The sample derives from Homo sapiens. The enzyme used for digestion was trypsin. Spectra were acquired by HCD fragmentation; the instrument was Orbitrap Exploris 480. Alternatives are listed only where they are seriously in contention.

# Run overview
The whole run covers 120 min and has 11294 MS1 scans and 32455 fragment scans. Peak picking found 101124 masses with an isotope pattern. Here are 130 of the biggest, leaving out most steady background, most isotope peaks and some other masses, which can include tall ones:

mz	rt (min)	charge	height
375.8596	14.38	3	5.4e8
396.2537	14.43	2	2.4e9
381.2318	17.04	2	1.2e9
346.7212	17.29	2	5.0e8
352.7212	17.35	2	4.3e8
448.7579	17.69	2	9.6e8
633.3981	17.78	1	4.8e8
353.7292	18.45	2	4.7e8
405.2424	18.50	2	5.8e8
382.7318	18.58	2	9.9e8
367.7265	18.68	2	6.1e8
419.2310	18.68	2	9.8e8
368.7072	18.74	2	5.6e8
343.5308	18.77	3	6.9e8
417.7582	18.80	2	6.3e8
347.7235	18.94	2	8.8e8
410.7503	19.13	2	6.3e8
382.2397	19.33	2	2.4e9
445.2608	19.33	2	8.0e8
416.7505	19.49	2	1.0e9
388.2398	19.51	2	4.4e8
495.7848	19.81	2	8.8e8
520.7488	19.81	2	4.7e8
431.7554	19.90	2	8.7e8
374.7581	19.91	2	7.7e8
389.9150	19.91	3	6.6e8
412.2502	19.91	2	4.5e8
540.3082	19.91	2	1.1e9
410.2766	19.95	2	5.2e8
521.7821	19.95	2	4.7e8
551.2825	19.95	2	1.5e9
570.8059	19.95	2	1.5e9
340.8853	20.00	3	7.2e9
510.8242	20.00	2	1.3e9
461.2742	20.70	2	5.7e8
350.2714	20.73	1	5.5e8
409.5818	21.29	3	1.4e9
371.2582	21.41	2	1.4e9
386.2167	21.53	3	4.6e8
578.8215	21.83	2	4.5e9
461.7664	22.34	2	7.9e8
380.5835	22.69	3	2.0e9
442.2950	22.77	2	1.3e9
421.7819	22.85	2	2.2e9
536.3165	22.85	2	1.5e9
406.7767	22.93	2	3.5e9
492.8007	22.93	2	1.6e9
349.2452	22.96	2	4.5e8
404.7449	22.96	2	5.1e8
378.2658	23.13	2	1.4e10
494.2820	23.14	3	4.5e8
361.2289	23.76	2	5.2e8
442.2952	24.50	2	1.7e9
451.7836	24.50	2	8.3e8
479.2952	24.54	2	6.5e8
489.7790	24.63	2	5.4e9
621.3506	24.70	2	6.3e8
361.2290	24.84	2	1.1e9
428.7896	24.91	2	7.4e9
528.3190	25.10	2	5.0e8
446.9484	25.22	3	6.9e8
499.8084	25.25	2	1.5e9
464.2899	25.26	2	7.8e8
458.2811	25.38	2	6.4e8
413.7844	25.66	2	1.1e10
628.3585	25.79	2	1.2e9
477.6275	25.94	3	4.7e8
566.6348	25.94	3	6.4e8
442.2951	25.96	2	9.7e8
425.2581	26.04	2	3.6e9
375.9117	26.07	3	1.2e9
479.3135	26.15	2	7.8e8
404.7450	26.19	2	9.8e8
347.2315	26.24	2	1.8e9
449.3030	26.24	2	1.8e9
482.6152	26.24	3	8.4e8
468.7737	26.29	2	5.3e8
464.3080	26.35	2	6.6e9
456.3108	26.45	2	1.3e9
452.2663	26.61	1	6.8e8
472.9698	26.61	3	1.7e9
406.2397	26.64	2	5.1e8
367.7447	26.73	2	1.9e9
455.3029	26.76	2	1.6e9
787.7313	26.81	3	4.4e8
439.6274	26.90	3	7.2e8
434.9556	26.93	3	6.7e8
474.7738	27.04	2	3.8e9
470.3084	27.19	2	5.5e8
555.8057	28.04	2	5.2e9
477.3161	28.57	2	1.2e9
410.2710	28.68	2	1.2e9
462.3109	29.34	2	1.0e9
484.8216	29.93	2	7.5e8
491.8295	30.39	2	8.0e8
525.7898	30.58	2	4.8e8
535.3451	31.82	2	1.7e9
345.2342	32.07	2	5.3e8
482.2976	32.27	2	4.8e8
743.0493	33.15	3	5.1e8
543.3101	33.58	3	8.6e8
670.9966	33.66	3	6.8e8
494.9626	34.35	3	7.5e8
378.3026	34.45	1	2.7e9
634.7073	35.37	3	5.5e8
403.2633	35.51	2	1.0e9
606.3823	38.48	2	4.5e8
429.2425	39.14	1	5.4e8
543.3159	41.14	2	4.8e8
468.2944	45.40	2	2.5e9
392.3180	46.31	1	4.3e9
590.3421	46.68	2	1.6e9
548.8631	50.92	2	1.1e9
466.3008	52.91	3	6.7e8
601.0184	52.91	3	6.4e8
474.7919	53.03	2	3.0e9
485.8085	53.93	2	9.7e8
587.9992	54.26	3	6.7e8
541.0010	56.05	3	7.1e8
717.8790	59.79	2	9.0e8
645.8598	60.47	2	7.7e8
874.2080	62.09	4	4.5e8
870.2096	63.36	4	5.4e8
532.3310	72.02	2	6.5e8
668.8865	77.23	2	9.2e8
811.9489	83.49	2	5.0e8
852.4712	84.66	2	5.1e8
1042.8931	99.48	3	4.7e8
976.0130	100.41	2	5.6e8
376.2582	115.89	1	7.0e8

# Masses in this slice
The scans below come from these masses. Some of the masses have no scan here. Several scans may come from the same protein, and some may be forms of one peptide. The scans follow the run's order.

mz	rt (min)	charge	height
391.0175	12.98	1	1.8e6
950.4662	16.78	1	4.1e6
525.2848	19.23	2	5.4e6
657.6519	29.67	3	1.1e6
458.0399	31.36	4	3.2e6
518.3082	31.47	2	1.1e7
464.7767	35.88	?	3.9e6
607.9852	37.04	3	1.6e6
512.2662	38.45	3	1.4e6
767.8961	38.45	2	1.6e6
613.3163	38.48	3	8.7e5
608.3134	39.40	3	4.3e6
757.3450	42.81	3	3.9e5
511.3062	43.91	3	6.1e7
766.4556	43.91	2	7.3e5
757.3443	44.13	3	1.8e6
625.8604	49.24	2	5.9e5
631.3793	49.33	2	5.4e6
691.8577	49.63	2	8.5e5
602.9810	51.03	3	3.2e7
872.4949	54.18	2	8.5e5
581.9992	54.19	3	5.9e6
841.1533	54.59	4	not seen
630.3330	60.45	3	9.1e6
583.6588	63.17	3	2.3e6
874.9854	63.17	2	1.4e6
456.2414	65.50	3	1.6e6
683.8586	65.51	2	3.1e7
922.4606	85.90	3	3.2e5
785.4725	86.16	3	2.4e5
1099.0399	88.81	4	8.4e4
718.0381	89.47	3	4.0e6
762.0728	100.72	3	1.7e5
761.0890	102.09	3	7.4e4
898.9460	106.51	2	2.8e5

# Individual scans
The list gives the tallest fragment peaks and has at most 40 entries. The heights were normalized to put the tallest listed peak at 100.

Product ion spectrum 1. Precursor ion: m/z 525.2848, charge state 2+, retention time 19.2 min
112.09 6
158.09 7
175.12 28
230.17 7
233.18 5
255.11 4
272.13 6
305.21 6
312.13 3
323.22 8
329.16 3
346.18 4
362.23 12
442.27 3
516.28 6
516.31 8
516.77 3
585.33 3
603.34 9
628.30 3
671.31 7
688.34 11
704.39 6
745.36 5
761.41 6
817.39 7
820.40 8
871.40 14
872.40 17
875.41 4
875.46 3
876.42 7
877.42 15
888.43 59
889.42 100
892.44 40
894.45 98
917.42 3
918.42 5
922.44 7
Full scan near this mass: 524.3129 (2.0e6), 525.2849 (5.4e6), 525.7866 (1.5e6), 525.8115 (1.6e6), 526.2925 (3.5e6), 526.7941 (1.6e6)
Peptide call: [TMTpro]-GPGSTGNR
Conf.: 0.99
Matched peaks: imm R-NH3 = 112.09, y1-NH3 = 158.09, y1 = 175.12, y2-NH3 = 272.13, cleaved tag = 305.21, y3-NH3 = 329.16, y3 = 346.18, b1 = 362.23, p-H2O++ = 516.28, b3 = 516.31, p-NH3++ = 516.77, b4-H2O = 585.33, b4 = 603.34, y7-NH3 = 671.31, y7 = 688.34, b5 = 704.39, b6 = 761.41, b7 = 875.46

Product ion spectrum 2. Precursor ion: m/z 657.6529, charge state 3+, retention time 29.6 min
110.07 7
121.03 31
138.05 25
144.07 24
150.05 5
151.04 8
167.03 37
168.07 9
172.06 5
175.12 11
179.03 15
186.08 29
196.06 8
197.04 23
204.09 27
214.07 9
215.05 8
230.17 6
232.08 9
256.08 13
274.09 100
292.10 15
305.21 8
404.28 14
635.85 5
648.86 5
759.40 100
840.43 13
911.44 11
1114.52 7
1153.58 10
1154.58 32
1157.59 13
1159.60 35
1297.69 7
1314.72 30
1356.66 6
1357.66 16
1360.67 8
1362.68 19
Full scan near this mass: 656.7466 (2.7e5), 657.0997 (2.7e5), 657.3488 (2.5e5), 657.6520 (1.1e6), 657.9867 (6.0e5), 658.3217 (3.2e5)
Peptide call: unassigned

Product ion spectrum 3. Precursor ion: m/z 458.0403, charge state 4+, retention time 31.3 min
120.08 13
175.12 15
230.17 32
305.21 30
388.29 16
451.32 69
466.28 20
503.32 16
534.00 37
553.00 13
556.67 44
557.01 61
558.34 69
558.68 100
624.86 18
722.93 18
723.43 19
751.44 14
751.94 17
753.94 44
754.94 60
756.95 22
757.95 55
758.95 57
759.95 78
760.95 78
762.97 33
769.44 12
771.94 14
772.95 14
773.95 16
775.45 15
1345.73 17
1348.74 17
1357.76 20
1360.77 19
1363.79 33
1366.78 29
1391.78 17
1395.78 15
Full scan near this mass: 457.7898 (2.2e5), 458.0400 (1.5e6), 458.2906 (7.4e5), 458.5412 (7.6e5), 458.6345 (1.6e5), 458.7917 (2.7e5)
Peptide call: [TMTpro]-K[TMTpro]REENLK[TMTpro]
Conf.: 0.30
Matched peaks: cleaved tag = 305.21, y1 = 451.32, b3-NH3++ = 503.32, b5-NH3++ = 624.86

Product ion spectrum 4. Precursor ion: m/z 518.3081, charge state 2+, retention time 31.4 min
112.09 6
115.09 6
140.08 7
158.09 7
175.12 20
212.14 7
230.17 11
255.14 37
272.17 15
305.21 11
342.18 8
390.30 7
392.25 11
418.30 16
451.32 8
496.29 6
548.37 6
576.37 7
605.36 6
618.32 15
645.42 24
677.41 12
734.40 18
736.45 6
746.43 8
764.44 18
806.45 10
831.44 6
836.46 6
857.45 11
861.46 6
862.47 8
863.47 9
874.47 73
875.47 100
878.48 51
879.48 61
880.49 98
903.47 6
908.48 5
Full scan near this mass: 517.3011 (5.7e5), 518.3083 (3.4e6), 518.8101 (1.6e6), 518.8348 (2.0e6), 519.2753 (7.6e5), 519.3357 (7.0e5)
Peptide call: [TMTpro]-ITGTSPR
Conf.: 0.98
Matched peaks: imm R-NH3 = 112.09, y1-NH3 = 158.09, y1 = 175.12, y2-NH3 = 255.14, y2 = 272.17, cleaved tag = 305.21, y3-NH3 = 342.18, a1 = 390.30, b1 = 418.30, a3 = 548.37, b3 = 576.37, y6 = 618.32, b4 = 677.41, a5 = 736.45, b5-H2O = 746.43, b5 = 764.44

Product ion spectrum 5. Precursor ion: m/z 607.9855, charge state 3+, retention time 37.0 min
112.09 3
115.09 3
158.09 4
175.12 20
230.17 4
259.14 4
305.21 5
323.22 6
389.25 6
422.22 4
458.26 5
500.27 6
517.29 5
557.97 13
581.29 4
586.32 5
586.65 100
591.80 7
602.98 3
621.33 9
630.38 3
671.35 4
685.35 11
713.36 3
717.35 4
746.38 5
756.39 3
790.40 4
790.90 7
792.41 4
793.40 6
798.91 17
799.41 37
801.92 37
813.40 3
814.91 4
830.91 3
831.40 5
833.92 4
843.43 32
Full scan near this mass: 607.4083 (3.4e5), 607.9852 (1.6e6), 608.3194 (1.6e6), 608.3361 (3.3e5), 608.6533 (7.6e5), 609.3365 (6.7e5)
Peptide call: [TMTpro]-M[Oxidation]ELERPGGNEITR
Conf.: 0.99
Matched peaks: imm R-NH3 = 112.09, y1-NH3 = 158.09, y1 = 175.12, y2-NH3 = 259.14, cleaved tag = 305.21, y3 = 389.25, y8++ = 422.22, y9++ = 500.27, b2-CH4SO = 517.29, b2 = 581.29, p-CH4SO+++ = 586.65, y11++ = 621.33, b3-CH4SO = 630.38, b10++ = 717.35, y7 = 746.38, y8 = 843.43

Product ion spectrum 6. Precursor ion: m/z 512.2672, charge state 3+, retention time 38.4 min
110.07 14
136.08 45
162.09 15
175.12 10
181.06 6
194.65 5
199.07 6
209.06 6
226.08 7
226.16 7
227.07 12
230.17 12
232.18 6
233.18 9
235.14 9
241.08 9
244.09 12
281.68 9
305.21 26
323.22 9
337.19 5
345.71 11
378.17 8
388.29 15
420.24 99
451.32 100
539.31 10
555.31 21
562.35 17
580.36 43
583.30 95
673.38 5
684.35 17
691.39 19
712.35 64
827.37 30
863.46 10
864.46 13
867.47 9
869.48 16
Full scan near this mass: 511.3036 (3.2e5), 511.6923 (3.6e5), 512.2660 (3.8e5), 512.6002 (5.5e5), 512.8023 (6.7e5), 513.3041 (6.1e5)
Peptide call: [TMTpro]-DYEDQQ[Deamidated]K[TMTpro]
Conf.: 0.99
Matched peaks: imm Y = 136.08, y1++ = 226.16, int. DQ = 244.09, cleaved tag = 305.21, b1 = 420.24, y1 = 451.32, a2 = 555.31, y2-H2O = 562.35, y2 = 580.36, b2 = 583.30, a3 = 684.35, y3-NH3 = 691.39, b3 = 712.35, b4 = 827.37

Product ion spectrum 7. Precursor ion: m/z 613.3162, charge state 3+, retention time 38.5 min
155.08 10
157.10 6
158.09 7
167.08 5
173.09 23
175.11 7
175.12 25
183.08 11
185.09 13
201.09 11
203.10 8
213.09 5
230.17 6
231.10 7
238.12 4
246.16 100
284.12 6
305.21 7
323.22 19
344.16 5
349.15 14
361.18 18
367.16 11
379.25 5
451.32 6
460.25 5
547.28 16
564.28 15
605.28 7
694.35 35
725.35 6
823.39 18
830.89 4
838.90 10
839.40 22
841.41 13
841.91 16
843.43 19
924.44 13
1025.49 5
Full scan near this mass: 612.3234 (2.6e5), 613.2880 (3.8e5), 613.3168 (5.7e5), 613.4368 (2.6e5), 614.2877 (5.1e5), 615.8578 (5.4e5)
Peptide call: [TMTpro]-M[Dioxidation]ELERPGGNEITR
Conf.: 0.40
Matched peaks: y1-NH3 = 158.09, y1 = 175.12, cleaved tag = 305.21, b10++ = 725.35, b4 = 839.40, y8 = 843.43

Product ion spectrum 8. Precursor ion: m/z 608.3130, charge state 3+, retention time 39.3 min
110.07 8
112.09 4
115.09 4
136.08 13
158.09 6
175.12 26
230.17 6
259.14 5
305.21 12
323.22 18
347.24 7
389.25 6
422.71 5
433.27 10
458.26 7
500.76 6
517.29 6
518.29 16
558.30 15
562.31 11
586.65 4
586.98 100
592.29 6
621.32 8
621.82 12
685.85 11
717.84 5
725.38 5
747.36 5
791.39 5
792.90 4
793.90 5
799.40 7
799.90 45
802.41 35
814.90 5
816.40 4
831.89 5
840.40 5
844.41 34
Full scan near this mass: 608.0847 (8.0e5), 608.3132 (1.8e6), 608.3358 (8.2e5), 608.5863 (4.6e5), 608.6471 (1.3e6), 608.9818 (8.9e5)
Relative to scan 5, this peptide measures about 0.98 Da heavier. Shared peaks include that scan's y1 and y3. Moved by the same mass, divided by the ion's charge: that scan's b10++ to 717.84, y7 to 747.36, y8 to 844.41, y8++ to 422.71, y9++ to 500.76.
Peptide call: [TMTpro]-M[Oxidation]ELERPGGN[Deamidated]EITR
Conf.: 0.95
Matched peaks: imm R-NH3 = 112.09, y1-NH3 = 158.09, y1 = 175.12, y2-NH3 = 259.14, cleaved tag = 305.21, y3 = 389.25, y8++ = 422.71, y9++ = 500.76, b2-CH4SO = 517.29, y4 = 518.29, p-CH4SO+++ = 586.98, y11++ = 621.82, b10++ = 717.84, y7 = 747.36, y8 = 844.41

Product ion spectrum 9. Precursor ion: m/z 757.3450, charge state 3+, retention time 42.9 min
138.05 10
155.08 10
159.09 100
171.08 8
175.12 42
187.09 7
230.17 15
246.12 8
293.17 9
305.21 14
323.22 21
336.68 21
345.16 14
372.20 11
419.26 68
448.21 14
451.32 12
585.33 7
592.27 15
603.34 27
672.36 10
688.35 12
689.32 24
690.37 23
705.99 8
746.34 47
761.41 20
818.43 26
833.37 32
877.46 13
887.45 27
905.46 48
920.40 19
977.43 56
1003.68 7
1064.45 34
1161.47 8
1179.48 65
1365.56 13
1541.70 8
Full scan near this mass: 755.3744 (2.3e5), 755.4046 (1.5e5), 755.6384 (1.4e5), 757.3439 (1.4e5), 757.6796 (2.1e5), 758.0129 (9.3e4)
Peptide call: [TMTpro]-NPSSAGSWN[Deamidated]SGSSGPGSTGN[Deamidated]R
Conf.: 0.99
Matched peaks: int. GP = 155.08, imm W = 159.09, y1 = 175.12, cleaved tag = 305.21, y7++ = 345.16, b1 = 419.26, y4 = 448.21, b3-H2O = 585.33, y6 = 592.27, b3 = 603.34, b4-H2O = 672.36, y7 = 689.32, b4 = 690.37, y8 = 746.34, b5 = 761.41, b6 = 818.43, y9 = 833.37, a7 = 877.46, b7-H2O = 887.45, b7 = 905.46, y10 = 920.40, y11 = 977.43, y12 = 1064.45, y13-H2O = 1161.47, y13 = 1179.48, y14 = 1365.56

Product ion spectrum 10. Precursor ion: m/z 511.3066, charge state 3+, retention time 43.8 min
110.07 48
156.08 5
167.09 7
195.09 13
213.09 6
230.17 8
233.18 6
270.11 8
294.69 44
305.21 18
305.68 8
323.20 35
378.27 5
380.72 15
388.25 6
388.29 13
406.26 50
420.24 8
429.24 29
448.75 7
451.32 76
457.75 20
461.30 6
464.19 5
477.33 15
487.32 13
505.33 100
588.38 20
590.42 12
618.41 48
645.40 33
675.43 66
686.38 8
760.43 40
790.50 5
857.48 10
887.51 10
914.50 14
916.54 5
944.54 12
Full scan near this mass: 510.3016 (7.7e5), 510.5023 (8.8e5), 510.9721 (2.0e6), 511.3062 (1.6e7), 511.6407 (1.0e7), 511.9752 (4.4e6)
Peptide call: [TMTpro]-TVIGPDGHK[TMTpro]
Conf.: 0.99
Matched peaks: imm H = 110.07, int. GH-CO = 167.09, int. GH = 195.09, int. PD = 213.09, int. GPD = 270.11, y2++ = 294.69, cleaved tag = 305.21, y3++ = 323.20, a1 = 378.27, y4++ = 380.72, b1 = 406.26, y5-H2O++ = 420.24, y5++ = 429.24, y6-H2O++ = 448.75, y1 = 451.32, y6++ = 457.75, a2 = 477.33, b2-H2O = 487.32, b2 = 505.33, y2 = 588.38, a3 = 590.42, b3 = 618.41, y3 = 645.40, b4 = 675.43, y4 = 760.43, y5 = 857.48, b6 = 887.51, y6 = 914.50, a7 = 916.54, b7 = 944.54

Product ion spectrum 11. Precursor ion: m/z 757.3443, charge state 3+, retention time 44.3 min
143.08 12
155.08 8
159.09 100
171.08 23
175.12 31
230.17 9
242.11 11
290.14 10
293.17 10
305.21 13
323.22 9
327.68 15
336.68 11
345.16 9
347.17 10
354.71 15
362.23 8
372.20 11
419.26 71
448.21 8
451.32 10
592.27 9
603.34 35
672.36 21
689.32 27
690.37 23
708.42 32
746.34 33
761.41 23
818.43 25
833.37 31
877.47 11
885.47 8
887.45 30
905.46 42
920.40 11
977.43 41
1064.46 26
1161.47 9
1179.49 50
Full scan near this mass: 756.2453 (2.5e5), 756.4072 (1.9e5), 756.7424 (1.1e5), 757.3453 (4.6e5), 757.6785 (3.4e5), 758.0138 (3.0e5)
Same precursor as scan 9. Shared peaks include scan 9's y7, y7++, y8, y9, y10, y11, y12 and y13.
Peptide call: [TMTpro]-NPSSAGSWN[Deamidated]SGSSGPGSTGN[Deamidated]R
Conf.: 0.98
Matched peaks: int. GP = 155.08, imm W = 159.09, y1 = 175.12, int. SGP = 242.11, y2 = 290.14, cleaved tag = 305.21, y7++ = 345.16, y3 = 347.17, b1 = 419.26, y4 = 448.21, y6 = 592.27, b3 = 603.34, b4-H2O = 672.36, y7 = 689.32, b4 = 690.37, y8 = 746.34, b5 = 761.41, b6 = 818.43, y9 = 833.37, a7 = 877.47, b7-H2O = 887.45, b7 = 905.46, y10 = 920.40, y11 = 977.43, y12 = 1064.46, y13-H2O = 1161.47, y13 = 1179.49

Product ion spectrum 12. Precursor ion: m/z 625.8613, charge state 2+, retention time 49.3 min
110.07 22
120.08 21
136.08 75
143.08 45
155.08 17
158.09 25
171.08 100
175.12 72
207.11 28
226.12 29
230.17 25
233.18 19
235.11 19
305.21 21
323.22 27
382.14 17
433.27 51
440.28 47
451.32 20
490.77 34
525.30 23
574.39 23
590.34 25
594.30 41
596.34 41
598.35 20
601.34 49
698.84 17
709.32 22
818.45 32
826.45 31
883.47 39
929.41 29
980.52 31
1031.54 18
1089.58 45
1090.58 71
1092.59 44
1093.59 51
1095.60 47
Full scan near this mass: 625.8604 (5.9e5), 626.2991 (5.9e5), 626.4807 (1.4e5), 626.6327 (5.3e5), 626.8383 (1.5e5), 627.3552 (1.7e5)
Peptide call: no confident match

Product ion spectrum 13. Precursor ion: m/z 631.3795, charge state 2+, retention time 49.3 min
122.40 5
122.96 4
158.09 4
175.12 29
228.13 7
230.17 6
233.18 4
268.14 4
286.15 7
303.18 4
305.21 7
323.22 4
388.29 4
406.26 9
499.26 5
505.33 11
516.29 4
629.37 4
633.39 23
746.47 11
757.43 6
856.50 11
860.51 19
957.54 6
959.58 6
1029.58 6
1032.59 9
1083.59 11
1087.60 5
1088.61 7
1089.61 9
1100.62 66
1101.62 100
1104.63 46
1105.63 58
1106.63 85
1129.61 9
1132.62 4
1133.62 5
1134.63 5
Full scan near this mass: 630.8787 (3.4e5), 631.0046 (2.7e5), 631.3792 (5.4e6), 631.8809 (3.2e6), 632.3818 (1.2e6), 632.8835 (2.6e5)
Peptide call: [TMTpro]-TVQLNVQR
Conf.: 0.99
Matched peaks: y1-NH3 = 158.09, y1 = 175.12, y2-NH3 = 286.15, y2 = 303.18, cleaved tag = 305.21, b1 = 406.26, y4-NH3 = 499.26, b2 = 505.33, y4 = 516.29, y5 = 629.37, b3 = 633.39, b4 = 746.47, y6 = 757.43, y7 = 856.50, b5 = 860.51, b6 = 959.58

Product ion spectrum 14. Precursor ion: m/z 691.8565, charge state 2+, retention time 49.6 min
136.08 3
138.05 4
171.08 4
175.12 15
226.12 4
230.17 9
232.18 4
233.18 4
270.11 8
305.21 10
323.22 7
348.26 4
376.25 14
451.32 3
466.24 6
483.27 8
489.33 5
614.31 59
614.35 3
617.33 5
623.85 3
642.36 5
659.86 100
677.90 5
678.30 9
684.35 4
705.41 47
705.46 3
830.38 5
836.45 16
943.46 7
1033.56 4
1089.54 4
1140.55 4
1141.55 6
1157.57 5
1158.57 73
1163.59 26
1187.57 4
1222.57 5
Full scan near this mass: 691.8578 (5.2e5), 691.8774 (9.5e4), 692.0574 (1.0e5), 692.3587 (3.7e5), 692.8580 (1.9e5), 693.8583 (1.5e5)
Peptide call: [TMTpro]-ALTDMPQM[Oxidation]R
Conf.: 0.98
Matched peaks: y1 = 175.12, cleaved tag = 305.21, a1 = 348.26, b1 = 376.25, y4-CH4SO = 483.27, b2 = 489.33, y5-CH4SO = 614.31, p-CH4SO++ = 659.86, y5 = 678.30, b4 = 705.41, y7-CH4SO = 830.38, b5 = 836.45, y8-CH4SO = 943.46

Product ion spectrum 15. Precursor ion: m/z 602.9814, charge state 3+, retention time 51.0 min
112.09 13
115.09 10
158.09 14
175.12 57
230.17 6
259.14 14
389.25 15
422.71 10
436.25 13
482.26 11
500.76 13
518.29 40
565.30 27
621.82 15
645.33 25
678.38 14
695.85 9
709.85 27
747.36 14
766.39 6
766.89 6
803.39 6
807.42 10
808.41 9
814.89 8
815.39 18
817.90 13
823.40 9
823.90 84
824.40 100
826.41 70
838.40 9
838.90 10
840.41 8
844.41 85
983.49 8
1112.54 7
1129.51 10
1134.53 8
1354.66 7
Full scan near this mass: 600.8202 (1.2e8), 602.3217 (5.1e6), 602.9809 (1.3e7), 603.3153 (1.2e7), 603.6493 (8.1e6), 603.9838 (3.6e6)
Relative to scan 8, this peptide measures about 15.99 Da lighter. Recurring here: scan 8's y1, y3, y4, y7, y8, y8++, y9++ and y11++. Moved by the same mass, divided by the ion's charge: that scan's b10++ to 709.85.
Peptide call: [TMTpro]-MELERPGGN[Deamidated]EITR
Conf.: 0.99
Matched peaks: imm R-NH3 = 112.09, y1-NH3 = 158.09, y1 = 175.12, y2-NH3 = 259.14, y3 = 389.25, y8++ = 422.71, b1 = 436.25, b5++ = 482.26, y9++ = 500.76, y4 = 518.29, b2 = 565.30, y11++ = 621.82, b9++ = 645.33, b3 = 678.38, b10++ = 709.85, y7 = 747.36, b11++ = 766.39, b11++ isotope = 766.89, b4 = 807.42, b12-NH3++ = 808.41, y8-H2O = 826.41, y8 = 844.41, y9-NH3 = 983.49, y10-NH3 = 1112.54, y12-NH3 = 1354.66

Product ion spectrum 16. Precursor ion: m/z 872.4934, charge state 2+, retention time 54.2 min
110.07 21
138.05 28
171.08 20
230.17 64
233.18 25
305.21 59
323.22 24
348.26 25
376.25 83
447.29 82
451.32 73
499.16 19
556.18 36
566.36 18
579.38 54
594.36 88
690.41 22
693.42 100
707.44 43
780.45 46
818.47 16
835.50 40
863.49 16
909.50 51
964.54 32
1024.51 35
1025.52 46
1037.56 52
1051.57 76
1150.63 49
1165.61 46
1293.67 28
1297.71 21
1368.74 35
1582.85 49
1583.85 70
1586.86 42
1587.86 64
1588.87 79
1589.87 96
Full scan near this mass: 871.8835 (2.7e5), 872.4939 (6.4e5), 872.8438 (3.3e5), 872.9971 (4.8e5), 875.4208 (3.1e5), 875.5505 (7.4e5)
Peptide call: [TMTpro]-AAFVSEQQQK[TMTpro]
Conf.: 0.99
Matched peaks: cleaved tag = 305.21, a1 = 348.26, b1 = 376.25, b2 = 447.29, y1 = 451.32, a3 = 566.36, y2 = 579.38, b3 = 594.36, y3-NH3 = 690.41, b4 = 693.42, y3 = 707.44, b5 = 780.45, y4-NH3 = 818.47, y4 = 835.50, p-H2O++ = 863.49, b6 = 909.50, y5 = 964.54, b7 = 1037.56, y6 = 1051.57, y7 = 1150.63, b8 = 1165.61, b9 = 1293.67, y8 = 1297.71, y9 = 1368.74

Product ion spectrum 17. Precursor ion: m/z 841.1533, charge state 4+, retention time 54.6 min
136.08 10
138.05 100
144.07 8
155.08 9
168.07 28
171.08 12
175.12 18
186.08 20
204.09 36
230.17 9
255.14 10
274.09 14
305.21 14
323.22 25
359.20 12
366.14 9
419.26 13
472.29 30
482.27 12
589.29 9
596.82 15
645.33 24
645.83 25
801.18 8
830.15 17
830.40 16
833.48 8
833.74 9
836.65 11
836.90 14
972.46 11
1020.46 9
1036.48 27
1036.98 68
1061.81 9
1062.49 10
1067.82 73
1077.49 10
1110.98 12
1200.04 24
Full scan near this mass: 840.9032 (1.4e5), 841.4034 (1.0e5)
Peptide call: [TMTpro]-MELERPGGN[Deamidated]EITRGGSTSYGTGSETESPR isolated at M+1
Conf.: 0.90
Matched peaks: imm Y = 136.08, y1 = 175.12, y2-NH3 = 255.14, cleaved tag = 305.21, y3 = 359.20, b5++ = 482.27, y5 = 589.29, b9++ = 645.33, b9++ isotope = 645.83, b21+++ = 833.74, p-NH3++++ = 836.65, p-NH3++++ isotope = 836.90, y10 = 1020.46, y20++ = 1036.48, y20++ isotope = 1036.98

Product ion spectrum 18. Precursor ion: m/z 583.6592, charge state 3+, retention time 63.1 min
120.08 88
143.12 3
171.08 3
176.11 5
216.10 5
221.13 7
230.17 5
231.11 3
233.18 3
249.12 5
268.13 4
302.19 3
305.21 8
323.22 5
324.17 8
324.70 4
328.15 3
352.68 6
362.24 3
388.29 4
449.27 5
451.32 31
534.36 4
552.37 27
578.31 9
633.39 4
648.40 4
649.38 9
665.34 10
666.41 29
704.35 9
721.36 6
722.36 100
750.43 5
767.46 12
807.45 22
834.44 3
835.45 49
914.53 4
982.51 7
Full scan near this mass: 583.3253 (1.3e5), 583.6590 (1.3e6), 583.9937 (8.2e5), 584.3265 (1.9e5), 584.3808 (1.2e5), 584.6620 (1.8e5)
Peptide call: [TMTpro]-GSESGIFTNTK[TMTpro]
Conf.: 0.99
Matched peaks: imm F = 120.08, int. TN = 216.10, int. FT-CO = 221.13, int. FT-H2O = 231.11, int. FT = 249.12, cleaved tag = 305.21, y3-H2O++ = 324.70, b1 = 362.24, b2 = 449.27, y1 = 451.32, y2-H2O = 534.36, y2 = 552.37, b3 = 578.31, y3-H2O = 648.40, y3-NH3 = 649.38, b4 = 665.34, y3 = 666.41, b5-H2O = 704.35, b5 = 722.36, y4-NH3 = 750.43, y4 = 767.46, a6 = 807.45, b6 = 835.45, y5 = 914.53, b7 = 982.51

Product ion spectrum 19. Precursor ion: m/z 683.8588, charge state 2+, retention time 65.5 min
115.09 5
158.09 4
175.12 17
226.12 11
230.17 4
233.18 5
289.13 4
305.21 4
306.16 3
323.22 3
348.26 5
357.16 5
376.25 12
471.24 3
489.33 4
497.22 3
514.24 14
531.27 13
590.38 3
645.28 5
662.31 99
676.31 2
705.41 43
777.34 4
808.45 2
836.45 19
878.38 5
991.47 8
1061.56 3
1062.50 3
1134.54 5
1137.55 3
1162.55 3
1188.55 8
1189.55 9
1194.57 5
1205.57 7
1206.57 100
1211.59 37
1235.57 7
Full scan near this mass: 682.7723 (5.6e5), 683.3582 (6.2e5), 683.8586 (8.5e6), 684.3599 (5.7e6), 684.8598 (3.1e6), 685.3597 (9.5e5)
Against scan 14, this peptide measures about 16.00 Da lighter. Recurring here: scan 14's b1, b2, b4, b5 and y1. Moved by the same mass: scan 14's y5 to 662.31.
Peptide call: [TMTpro]-ALTDMPQMR
Conf.: 0.99
Matched peaks: y1-NH3 = 158.09, y1 = 175.12, int. PQ = 226.12, y2-NH3 = 289.13, cleaved tag = 305.21, y2 = 306.16, a1 = 348.26, int. MPQ = 357.16, b1 = 376.25, b2 = 489.33, y4-NH3 = 514.24, y4 = 531.27, b3 = 590.38, y5-NH3 = 645.28, y5 = 662.31, b4 = 705.41, y6 = 777.34, a5 = 808.45, b5 = 836.45, y7 = 878.38, y8 = 991.47, b7 = 1061.56

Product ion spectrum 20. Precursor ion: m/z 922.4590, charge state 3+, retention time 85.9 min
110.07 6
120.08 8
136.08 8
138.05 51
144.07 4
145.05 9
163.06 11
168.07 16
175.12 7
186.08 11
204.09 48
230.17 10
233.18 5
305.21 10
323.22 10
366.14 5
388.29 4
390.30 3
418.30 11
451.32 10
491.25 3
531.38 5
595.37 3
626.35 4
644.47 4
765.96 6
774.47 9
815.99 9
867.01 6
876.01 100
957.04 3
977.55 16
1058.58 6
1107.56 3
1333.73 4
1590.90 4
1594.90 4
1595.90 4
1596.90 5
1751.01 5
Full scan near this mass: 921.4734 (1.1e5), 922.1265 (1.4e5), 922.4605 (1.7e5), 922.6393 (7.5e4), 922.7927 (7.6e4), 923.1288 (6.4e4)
Peptide call: [TMTpro]-LLLSIN[Glycan:HexNAc2Hex5]VTNTR isolated at M+1
Conf.: 0.90
Matched peaks: HexNAc fragment oxonium = 138.05, HexNAc fragment oxonium = 144.07, HexNAc-2H2O oxonium = 168.07, y1 = 175.12, HexNAc-H2O oxonium = 186.08, HexNAc oxonium = 204.09, cleaved tag = 305.21, HexHexNAc oxonium = 366.14, a1 = 390.30, b1 = 418.30, y4 = 491.25, b2 = 531.38, b3 = 644.47, Y0++ = 774.47, Y1++ = 876.01, Y2++ = 977.55, Y3++ = 1058.58, Y1 = 1751.01

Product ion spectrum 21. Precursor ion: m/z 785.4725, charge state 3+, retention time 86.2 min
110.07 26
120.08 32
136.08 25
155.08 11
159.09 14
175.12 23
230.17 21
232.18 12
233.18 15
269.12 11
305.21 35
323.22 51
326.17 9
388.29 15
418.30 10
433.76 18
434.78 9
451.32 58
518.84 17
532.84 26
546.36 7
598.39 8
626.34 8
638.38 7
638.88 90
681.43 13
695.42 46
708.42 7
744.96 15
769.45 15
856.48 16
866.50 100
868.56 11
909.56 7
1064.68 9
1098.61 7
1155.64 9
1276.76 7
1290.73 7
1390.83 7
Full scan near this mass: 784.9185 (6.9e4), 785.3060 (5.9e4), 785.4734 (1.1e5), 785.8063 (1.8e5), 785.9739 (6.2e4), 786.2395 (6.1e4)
Peptide call: [TMTpro]-MK[TMTpro]PVPDLVPGNFK[TMTpro]
Conf.: 0.99
Matched peaks: imm F = 120.08, int. PG = 155.08, int. PGN = 269.12, cleaved tag = 305.21, int. PDL = 326.17, y5++ = 433.76, b2++ = 434.78, y1 = 451.32, b4++ = 532.84, y2 = 598.39, b6++ = 638.88, b7++ = 695.42, b8++ = 744.96, y4 = 769.45, y5 = 866.50, b2 = 868.56, b4 = 1064.68, b6 = 1276.76, y9 = 1290.73

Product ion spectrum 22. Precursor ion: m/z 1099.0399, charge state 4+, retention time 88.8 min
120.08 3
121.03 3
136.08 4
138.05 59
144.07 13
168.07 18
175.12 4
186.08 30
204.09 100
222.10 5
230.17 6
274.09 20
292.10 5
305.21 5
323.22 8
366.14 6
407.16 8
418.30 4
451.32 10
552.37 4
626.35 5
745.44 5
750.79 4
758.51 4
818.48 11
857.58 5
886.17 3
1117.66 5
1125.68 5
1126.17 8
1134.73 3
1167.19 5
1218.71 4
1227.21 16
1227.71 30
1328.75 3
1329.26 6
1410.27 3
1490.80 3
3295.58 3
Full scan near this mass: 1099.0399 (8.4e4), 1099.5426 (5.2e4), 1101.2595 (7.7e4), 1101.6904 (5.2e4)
Peptide call: [TMTpro]-LLQVVYLHSNNITK[TMTpro] carrying about 2143 Da of N-glycan of unsettled composition
Conf.: 0.90
Matched peaks: imm Y = 136.08, HexNAc fragment oxonium = 138.05, HexNAc fragment oxonium = 144.07, HexNAc-2H2O oxonium = 168.07, HexNAc-H2O oxonium = 186.08, HexNAc oxonium = 204.09, cleaved tag = 305.21, HexHexNAc oxonium = 366.14, b1 = 418.30, y1 = 451.32, y2 = 552.37, Y0+++ = 750.79, b4 = 758.51, Y1+++ = 818.48, b5 = 857.58, Y2+++ = 886.17, Y0++ = 1125.68, Y0++ isotope = 1126.17, Y1++ = 1227.21, Y1++ isotope = 1227.71, Y2++ = 1328.75, Y2++ isotope = 1329.26, Y4++ = 1490.80

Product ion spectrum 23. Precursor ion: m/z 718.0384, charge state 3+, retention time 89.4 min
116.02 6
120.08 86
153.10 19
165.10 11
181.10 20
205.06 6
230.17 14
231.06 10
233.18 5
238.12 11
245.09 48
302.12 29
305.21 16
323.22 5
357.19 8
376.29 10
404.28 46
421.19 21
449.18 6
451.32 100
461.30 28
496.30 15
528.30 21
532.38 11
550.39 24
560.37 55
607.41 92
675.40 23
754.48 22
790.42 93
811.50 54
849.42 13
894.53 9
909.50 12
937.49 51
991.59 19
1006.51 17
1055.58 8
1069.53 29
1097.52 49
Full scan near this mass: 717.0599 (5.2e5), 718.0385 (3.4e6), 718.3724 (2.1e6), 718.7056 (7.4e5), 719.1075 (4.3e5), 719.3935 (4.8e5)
Peptide call: [TMTpro]-VGVN[Deamidated]DFC[Carbamidomethyl]PM[Oxidation]GFGVK[TMTpro]
Conf.: 0.70
Alternatives: [TMTpro]-VGVN[Deamidated]DFC[Carbamidomethyl]P[Oxidation]MGFGVK[TMTpro] (0.30)
Same sequence; the site is what is uncertain.
Matched peaks (first sequence): imm F = 120.08, int. M[Oxidation]G = 205.06, int. N[Deamidated]D = 231.06, int. PM[Oxidation] = 245.09, int. PM[Oxidation]G = 302.12, cleaved tag = 305.21, a1 = 376.29, b1 = 404.28, int. PM[Oxidation]GF = 449.18, y1 = 451.32, b2 = 461.30, y7-CH4SO++ = 496.30, y7++ = 528.30, a3 = 532.38, y2 = 550.39, b3 = 560.37, y3 = 607.41, b4 = 675.40, y4 = 754.48, b5 = 790.42, y5 = 811.50, y6-CH4SO = 894.53, a6 = 909.50, b6 = 937.49, y7-CH4SO = 991.59, y7 = 1055.58, a7 = 1069.53, b7 = 1097.52

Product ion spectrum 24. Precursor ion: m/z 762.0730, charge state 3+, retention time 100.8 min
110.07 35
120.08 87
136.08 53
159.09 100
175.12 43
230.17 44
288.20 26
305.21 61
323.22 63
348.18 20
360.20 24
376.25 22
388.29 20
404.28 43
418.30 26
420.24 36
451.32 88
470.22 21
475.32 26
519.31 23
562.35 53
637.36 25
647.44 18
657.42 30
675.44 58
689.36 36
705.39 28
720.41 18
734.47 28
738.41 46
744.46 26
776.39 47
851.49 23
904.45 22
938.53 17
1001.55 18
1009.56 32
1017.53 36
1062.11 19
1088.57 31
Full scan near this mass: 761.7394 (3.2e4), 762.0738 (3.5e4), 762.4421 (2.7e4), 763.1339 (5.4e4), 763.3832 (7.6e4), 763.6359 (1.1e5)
Peptide call: [TMTpro]-AFNTISAWALQSGALDASR isolated at M+1
Conf.: 0.99
Matched peaks: imm F = 120.08, imm W = 159.09, y1 = 175.12, cleaved tag = 305.21, b1 = 376.25, b3 = 637.36, y7 = 689.36, b4 = 738.41, y8 = 776.39, b5 = 851.49, y9 = 904.45, b6 = 938.53, b7 = 1009.56, y10 = 1017.53, y11 = 1088.57

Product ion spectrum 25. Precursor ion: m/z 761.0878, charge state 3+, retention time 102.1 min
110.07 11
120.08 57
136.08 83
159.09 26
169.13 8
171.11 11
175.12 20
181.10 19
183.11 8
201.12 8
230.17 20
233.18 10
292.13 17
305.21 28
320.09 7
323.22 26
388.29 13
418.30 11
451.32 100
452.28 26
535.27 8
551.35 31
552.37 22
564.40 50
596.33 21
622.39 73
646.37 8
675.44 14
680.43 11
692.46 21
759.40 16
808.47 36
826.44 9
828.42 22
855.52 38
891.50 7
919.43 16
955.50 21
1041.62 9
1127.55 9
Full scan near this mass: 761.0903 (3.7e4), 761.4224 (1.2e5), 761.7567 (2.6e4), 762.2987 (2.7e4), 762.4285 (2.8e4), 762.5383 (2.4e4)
Peptide call: [TMTpro]-FVAWM[Oxidation]N[Deamidated]GLSVYQIK[TMTpro]
Conf.: 0.95
Matched peaks: imm F = 120.08, imm Y = 136.08, imm W = 159.09, int. VA = 171.11, int. LS-H2O = 183.11, int. LS = 201.12, int. YQ = 292.13, cleaved tag = 305.21, int. M[Oxidation]N[Deamidated]G = 320.09, y1 = 451.32, b1 = 452.28, b2 = 551.35, y2 = 564.40, b3 = 622.39, y3-NH3 = 675.44, y3 = 692.46, b4 = 808.47, y4 = 855.52, b5-CH4SO = 891.50, b5 = 955.50, y6 = 1041.62, b7 = 1127.55

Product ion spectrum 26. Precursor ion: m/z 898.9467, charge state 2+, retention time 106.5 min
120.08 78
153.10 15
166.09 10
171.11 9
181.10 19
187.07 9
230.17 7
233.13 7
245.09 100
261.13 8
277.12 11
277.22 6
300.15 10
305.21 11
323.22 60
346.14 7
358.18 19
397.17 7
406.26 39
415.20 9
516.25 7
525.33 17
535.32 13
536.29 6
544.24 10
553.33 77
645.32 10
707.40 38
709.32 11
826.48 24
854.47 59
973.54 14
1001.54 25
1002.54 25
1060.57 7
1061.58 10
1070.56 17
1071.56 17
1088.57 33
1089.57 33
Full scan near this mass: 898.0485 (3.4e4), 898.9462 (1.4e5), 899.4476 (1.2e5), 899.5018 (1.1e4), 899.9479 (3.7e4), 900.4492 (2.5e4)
Peptide call: [TMTpro]-TFPGFFSPM[Oxidation]LGEF
Conf.: 0.70
Alternatives: [TMTpro]-TFPGFFSP[Oxidation]MLGEF (0.30)
Same sequence; the site is what is uncertain.
Matched peaks (first sequence): imm F = 120.08, y1 = 166.09, int. LG = 171.11, int. GE = 187.07, int. M[Oxidation]L-CO = 233.13, int. PM[Oxidation] = 245.09, int. M[Oxidation]L = 261.13, y2-H2O = 277.12, int. LGE = 300.15, cleaved tag = 305.21, int. PM[Oxidation]L = 358.18, b1 = 406.26, int. PM[Oxidation]LG = 415.20, a2 = 525.33, b2-H2O = 535.32, int. PM[Oxidation]LGE = 544.24, b2 = 553.33, y6-CH4SO = 645.32, b4 = 707.40, y6 = 709.32, a5 = 826.48, b5 = 854.47, a6 = 973.54, b6 = 1001.54, b6 isotope = 1002.54, a7 = 1060.57, b7-H2O = 1070.56, b7-H2O isotope = 1071.56, b7 = 1088.57, b7 isotope = 1089.57

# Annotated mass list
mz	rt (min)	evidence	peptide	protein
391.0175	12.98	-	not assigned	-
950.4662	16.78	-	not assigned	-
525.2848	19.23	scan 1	[TMTpro]-GPGSTGNR	FGA
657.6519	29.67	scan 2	not assigned	-
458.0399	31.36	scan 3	[TMTpro]-K[TMTpro]REENLK[TMTpro] (only a guess)	DYNC1H1, if the peptide is right
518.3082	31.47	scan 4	[TMTpro]-ITGTSPR	MXRA5
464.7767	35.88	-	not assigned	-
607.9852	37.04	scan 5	[TMTpro]-M[Oxidation]ELERPGGNEITR	FGA
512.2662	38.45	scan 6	[TMTpro]-DYEDQQ[Deamidated]K[TMTpro]	FGA
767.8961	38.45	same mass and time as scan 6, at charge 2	[TMTpro]-DYEDQQ[Deamidated]K[TMTpro]	FGA
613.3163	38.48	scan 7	[TMTpro]-M[Dioxidation]ELERPGGNEITR (only a guess)	FGA, if the peptide is right
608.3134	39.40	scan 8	[TMTpro]-M[Oxidation]ELERPGGN[Deamidated]EITR	FGA
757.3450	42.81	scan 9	[TMTpro]-NPSSAGSWN[Deamidated]SGSSGPGSTGN[Deamidated]R	FGA
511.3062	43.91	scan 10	[TMTpro]-TVIGPDGHK[TMTpro]	FGA
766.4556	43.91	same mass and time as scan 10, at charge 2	[TMTpro]-TVIGPDGHK[TMTpro]	FGA
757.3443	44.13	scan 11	[TMTpro]-NPSSAGSWN[Deamidated]SGSSGPGSTGN[Deamidated]R	FGA
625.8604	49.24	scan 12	not assigned	-
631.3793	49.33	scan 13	[TMTpro]-TVQLNVQR	MXRA5
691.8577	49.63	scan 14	[TMTpro]-ALTDMPQM[Oxidation]R	FGA
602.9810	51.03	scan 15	[TMTpro]-MELERPGGN[Deamidated]EITR	FGA
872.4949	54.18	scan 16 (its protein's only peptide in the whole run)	[TMTpro]-AAFVSEQQQK[TMTpro]	ITGA3 (rests on one peptide)
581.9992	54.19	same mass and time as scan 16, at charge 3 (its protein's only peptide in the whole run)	[TMTpro]-AAFVSEQQQK[TMTpro]	ITGA3 (rests on one peptide)
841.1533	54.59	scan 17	[TMTpro]-MELERPGGN[Deamidated]EITRGGSTSYGTGSETESPR isolated at M+1	FGA
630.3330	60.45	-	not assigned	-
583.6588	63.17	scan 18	[TMTpro]-GSESGIFTNTK[TMTpro]	FGA
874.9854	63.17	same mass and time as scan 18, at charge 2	[TMTpro]-GSESGIFTNTK[TMTpro]	FGA
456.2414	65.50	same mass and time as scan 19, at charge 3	[TMTpro]-ALTDMPQMR	FGA
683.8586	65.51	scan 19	[TMTpro]-ALTDMPQMR	FGA
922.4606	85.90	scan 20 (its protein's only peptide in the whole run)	[TMTpro]-LLLSIN[Glycan:HexNAc2Hex5]VTNTR isolated at M+1	ITGA3 (rests on one peptide)
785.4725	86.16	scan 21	[TMTpro]-MK[TMTpro]PVPDLVPGNFK[TMTpro]	FGA
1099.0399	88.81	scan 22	[TMTpro]-LLQVVYLHSNNITK[TMTpro] with an N-glycan of about 2143 Da, composition not settled	BGN
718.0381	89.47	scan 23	[TMTpro]-VGVN[Deamidated]DFC[Carbamidomethyl]PM[Oxidation]GFGVK[TMTpro] (site uncertain)	BGN
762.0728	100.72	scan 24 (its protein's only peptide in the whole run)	[TMTpro]-AFNTISAWALQSGALDASR isolated at M+1	STEAP4 (rests on one peptide)
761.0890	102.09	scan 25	[TMTpro]-FVAWM[Oxidation]N[Deamidated]GLSVYQIK[TMTpro]	DYNC1H1
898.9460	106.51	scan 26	[TMTpro]-TFPGFFSPM[Oxidation]LGEF (site uncertain)	FGA

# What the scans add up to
- Scans 1, 5, 6, 8, 9, 10, 11, 14, 15, 17, 18, 19, 21 and 26: 10 peptides of Fibrinogen alpha chain (FGA, P02671). These scans cover residues 196-202, 226-238, 250-308, 468-476, 528-540 and 548-558 of its 866 residues. Scan 7 may belong here too.
- Scans 4 and 13: 2 peptides of Matrix-remodeling-associated protein 5 (MXRA5, Q9NR99). These scans cover residues 2134-2141 and 2148-2154 of its 2828 residues.
- Scans 16 and 20: 2 peptides of Integrin alpha-3 (ITGA3, P26006). These scans cover residues 629-638 and 651-661 of its 1051 residues.
- Scans 22 and 23: 2 peptides of Biglycan (BGN, P21810). These scans cover residues 301-328 of its 368 residues.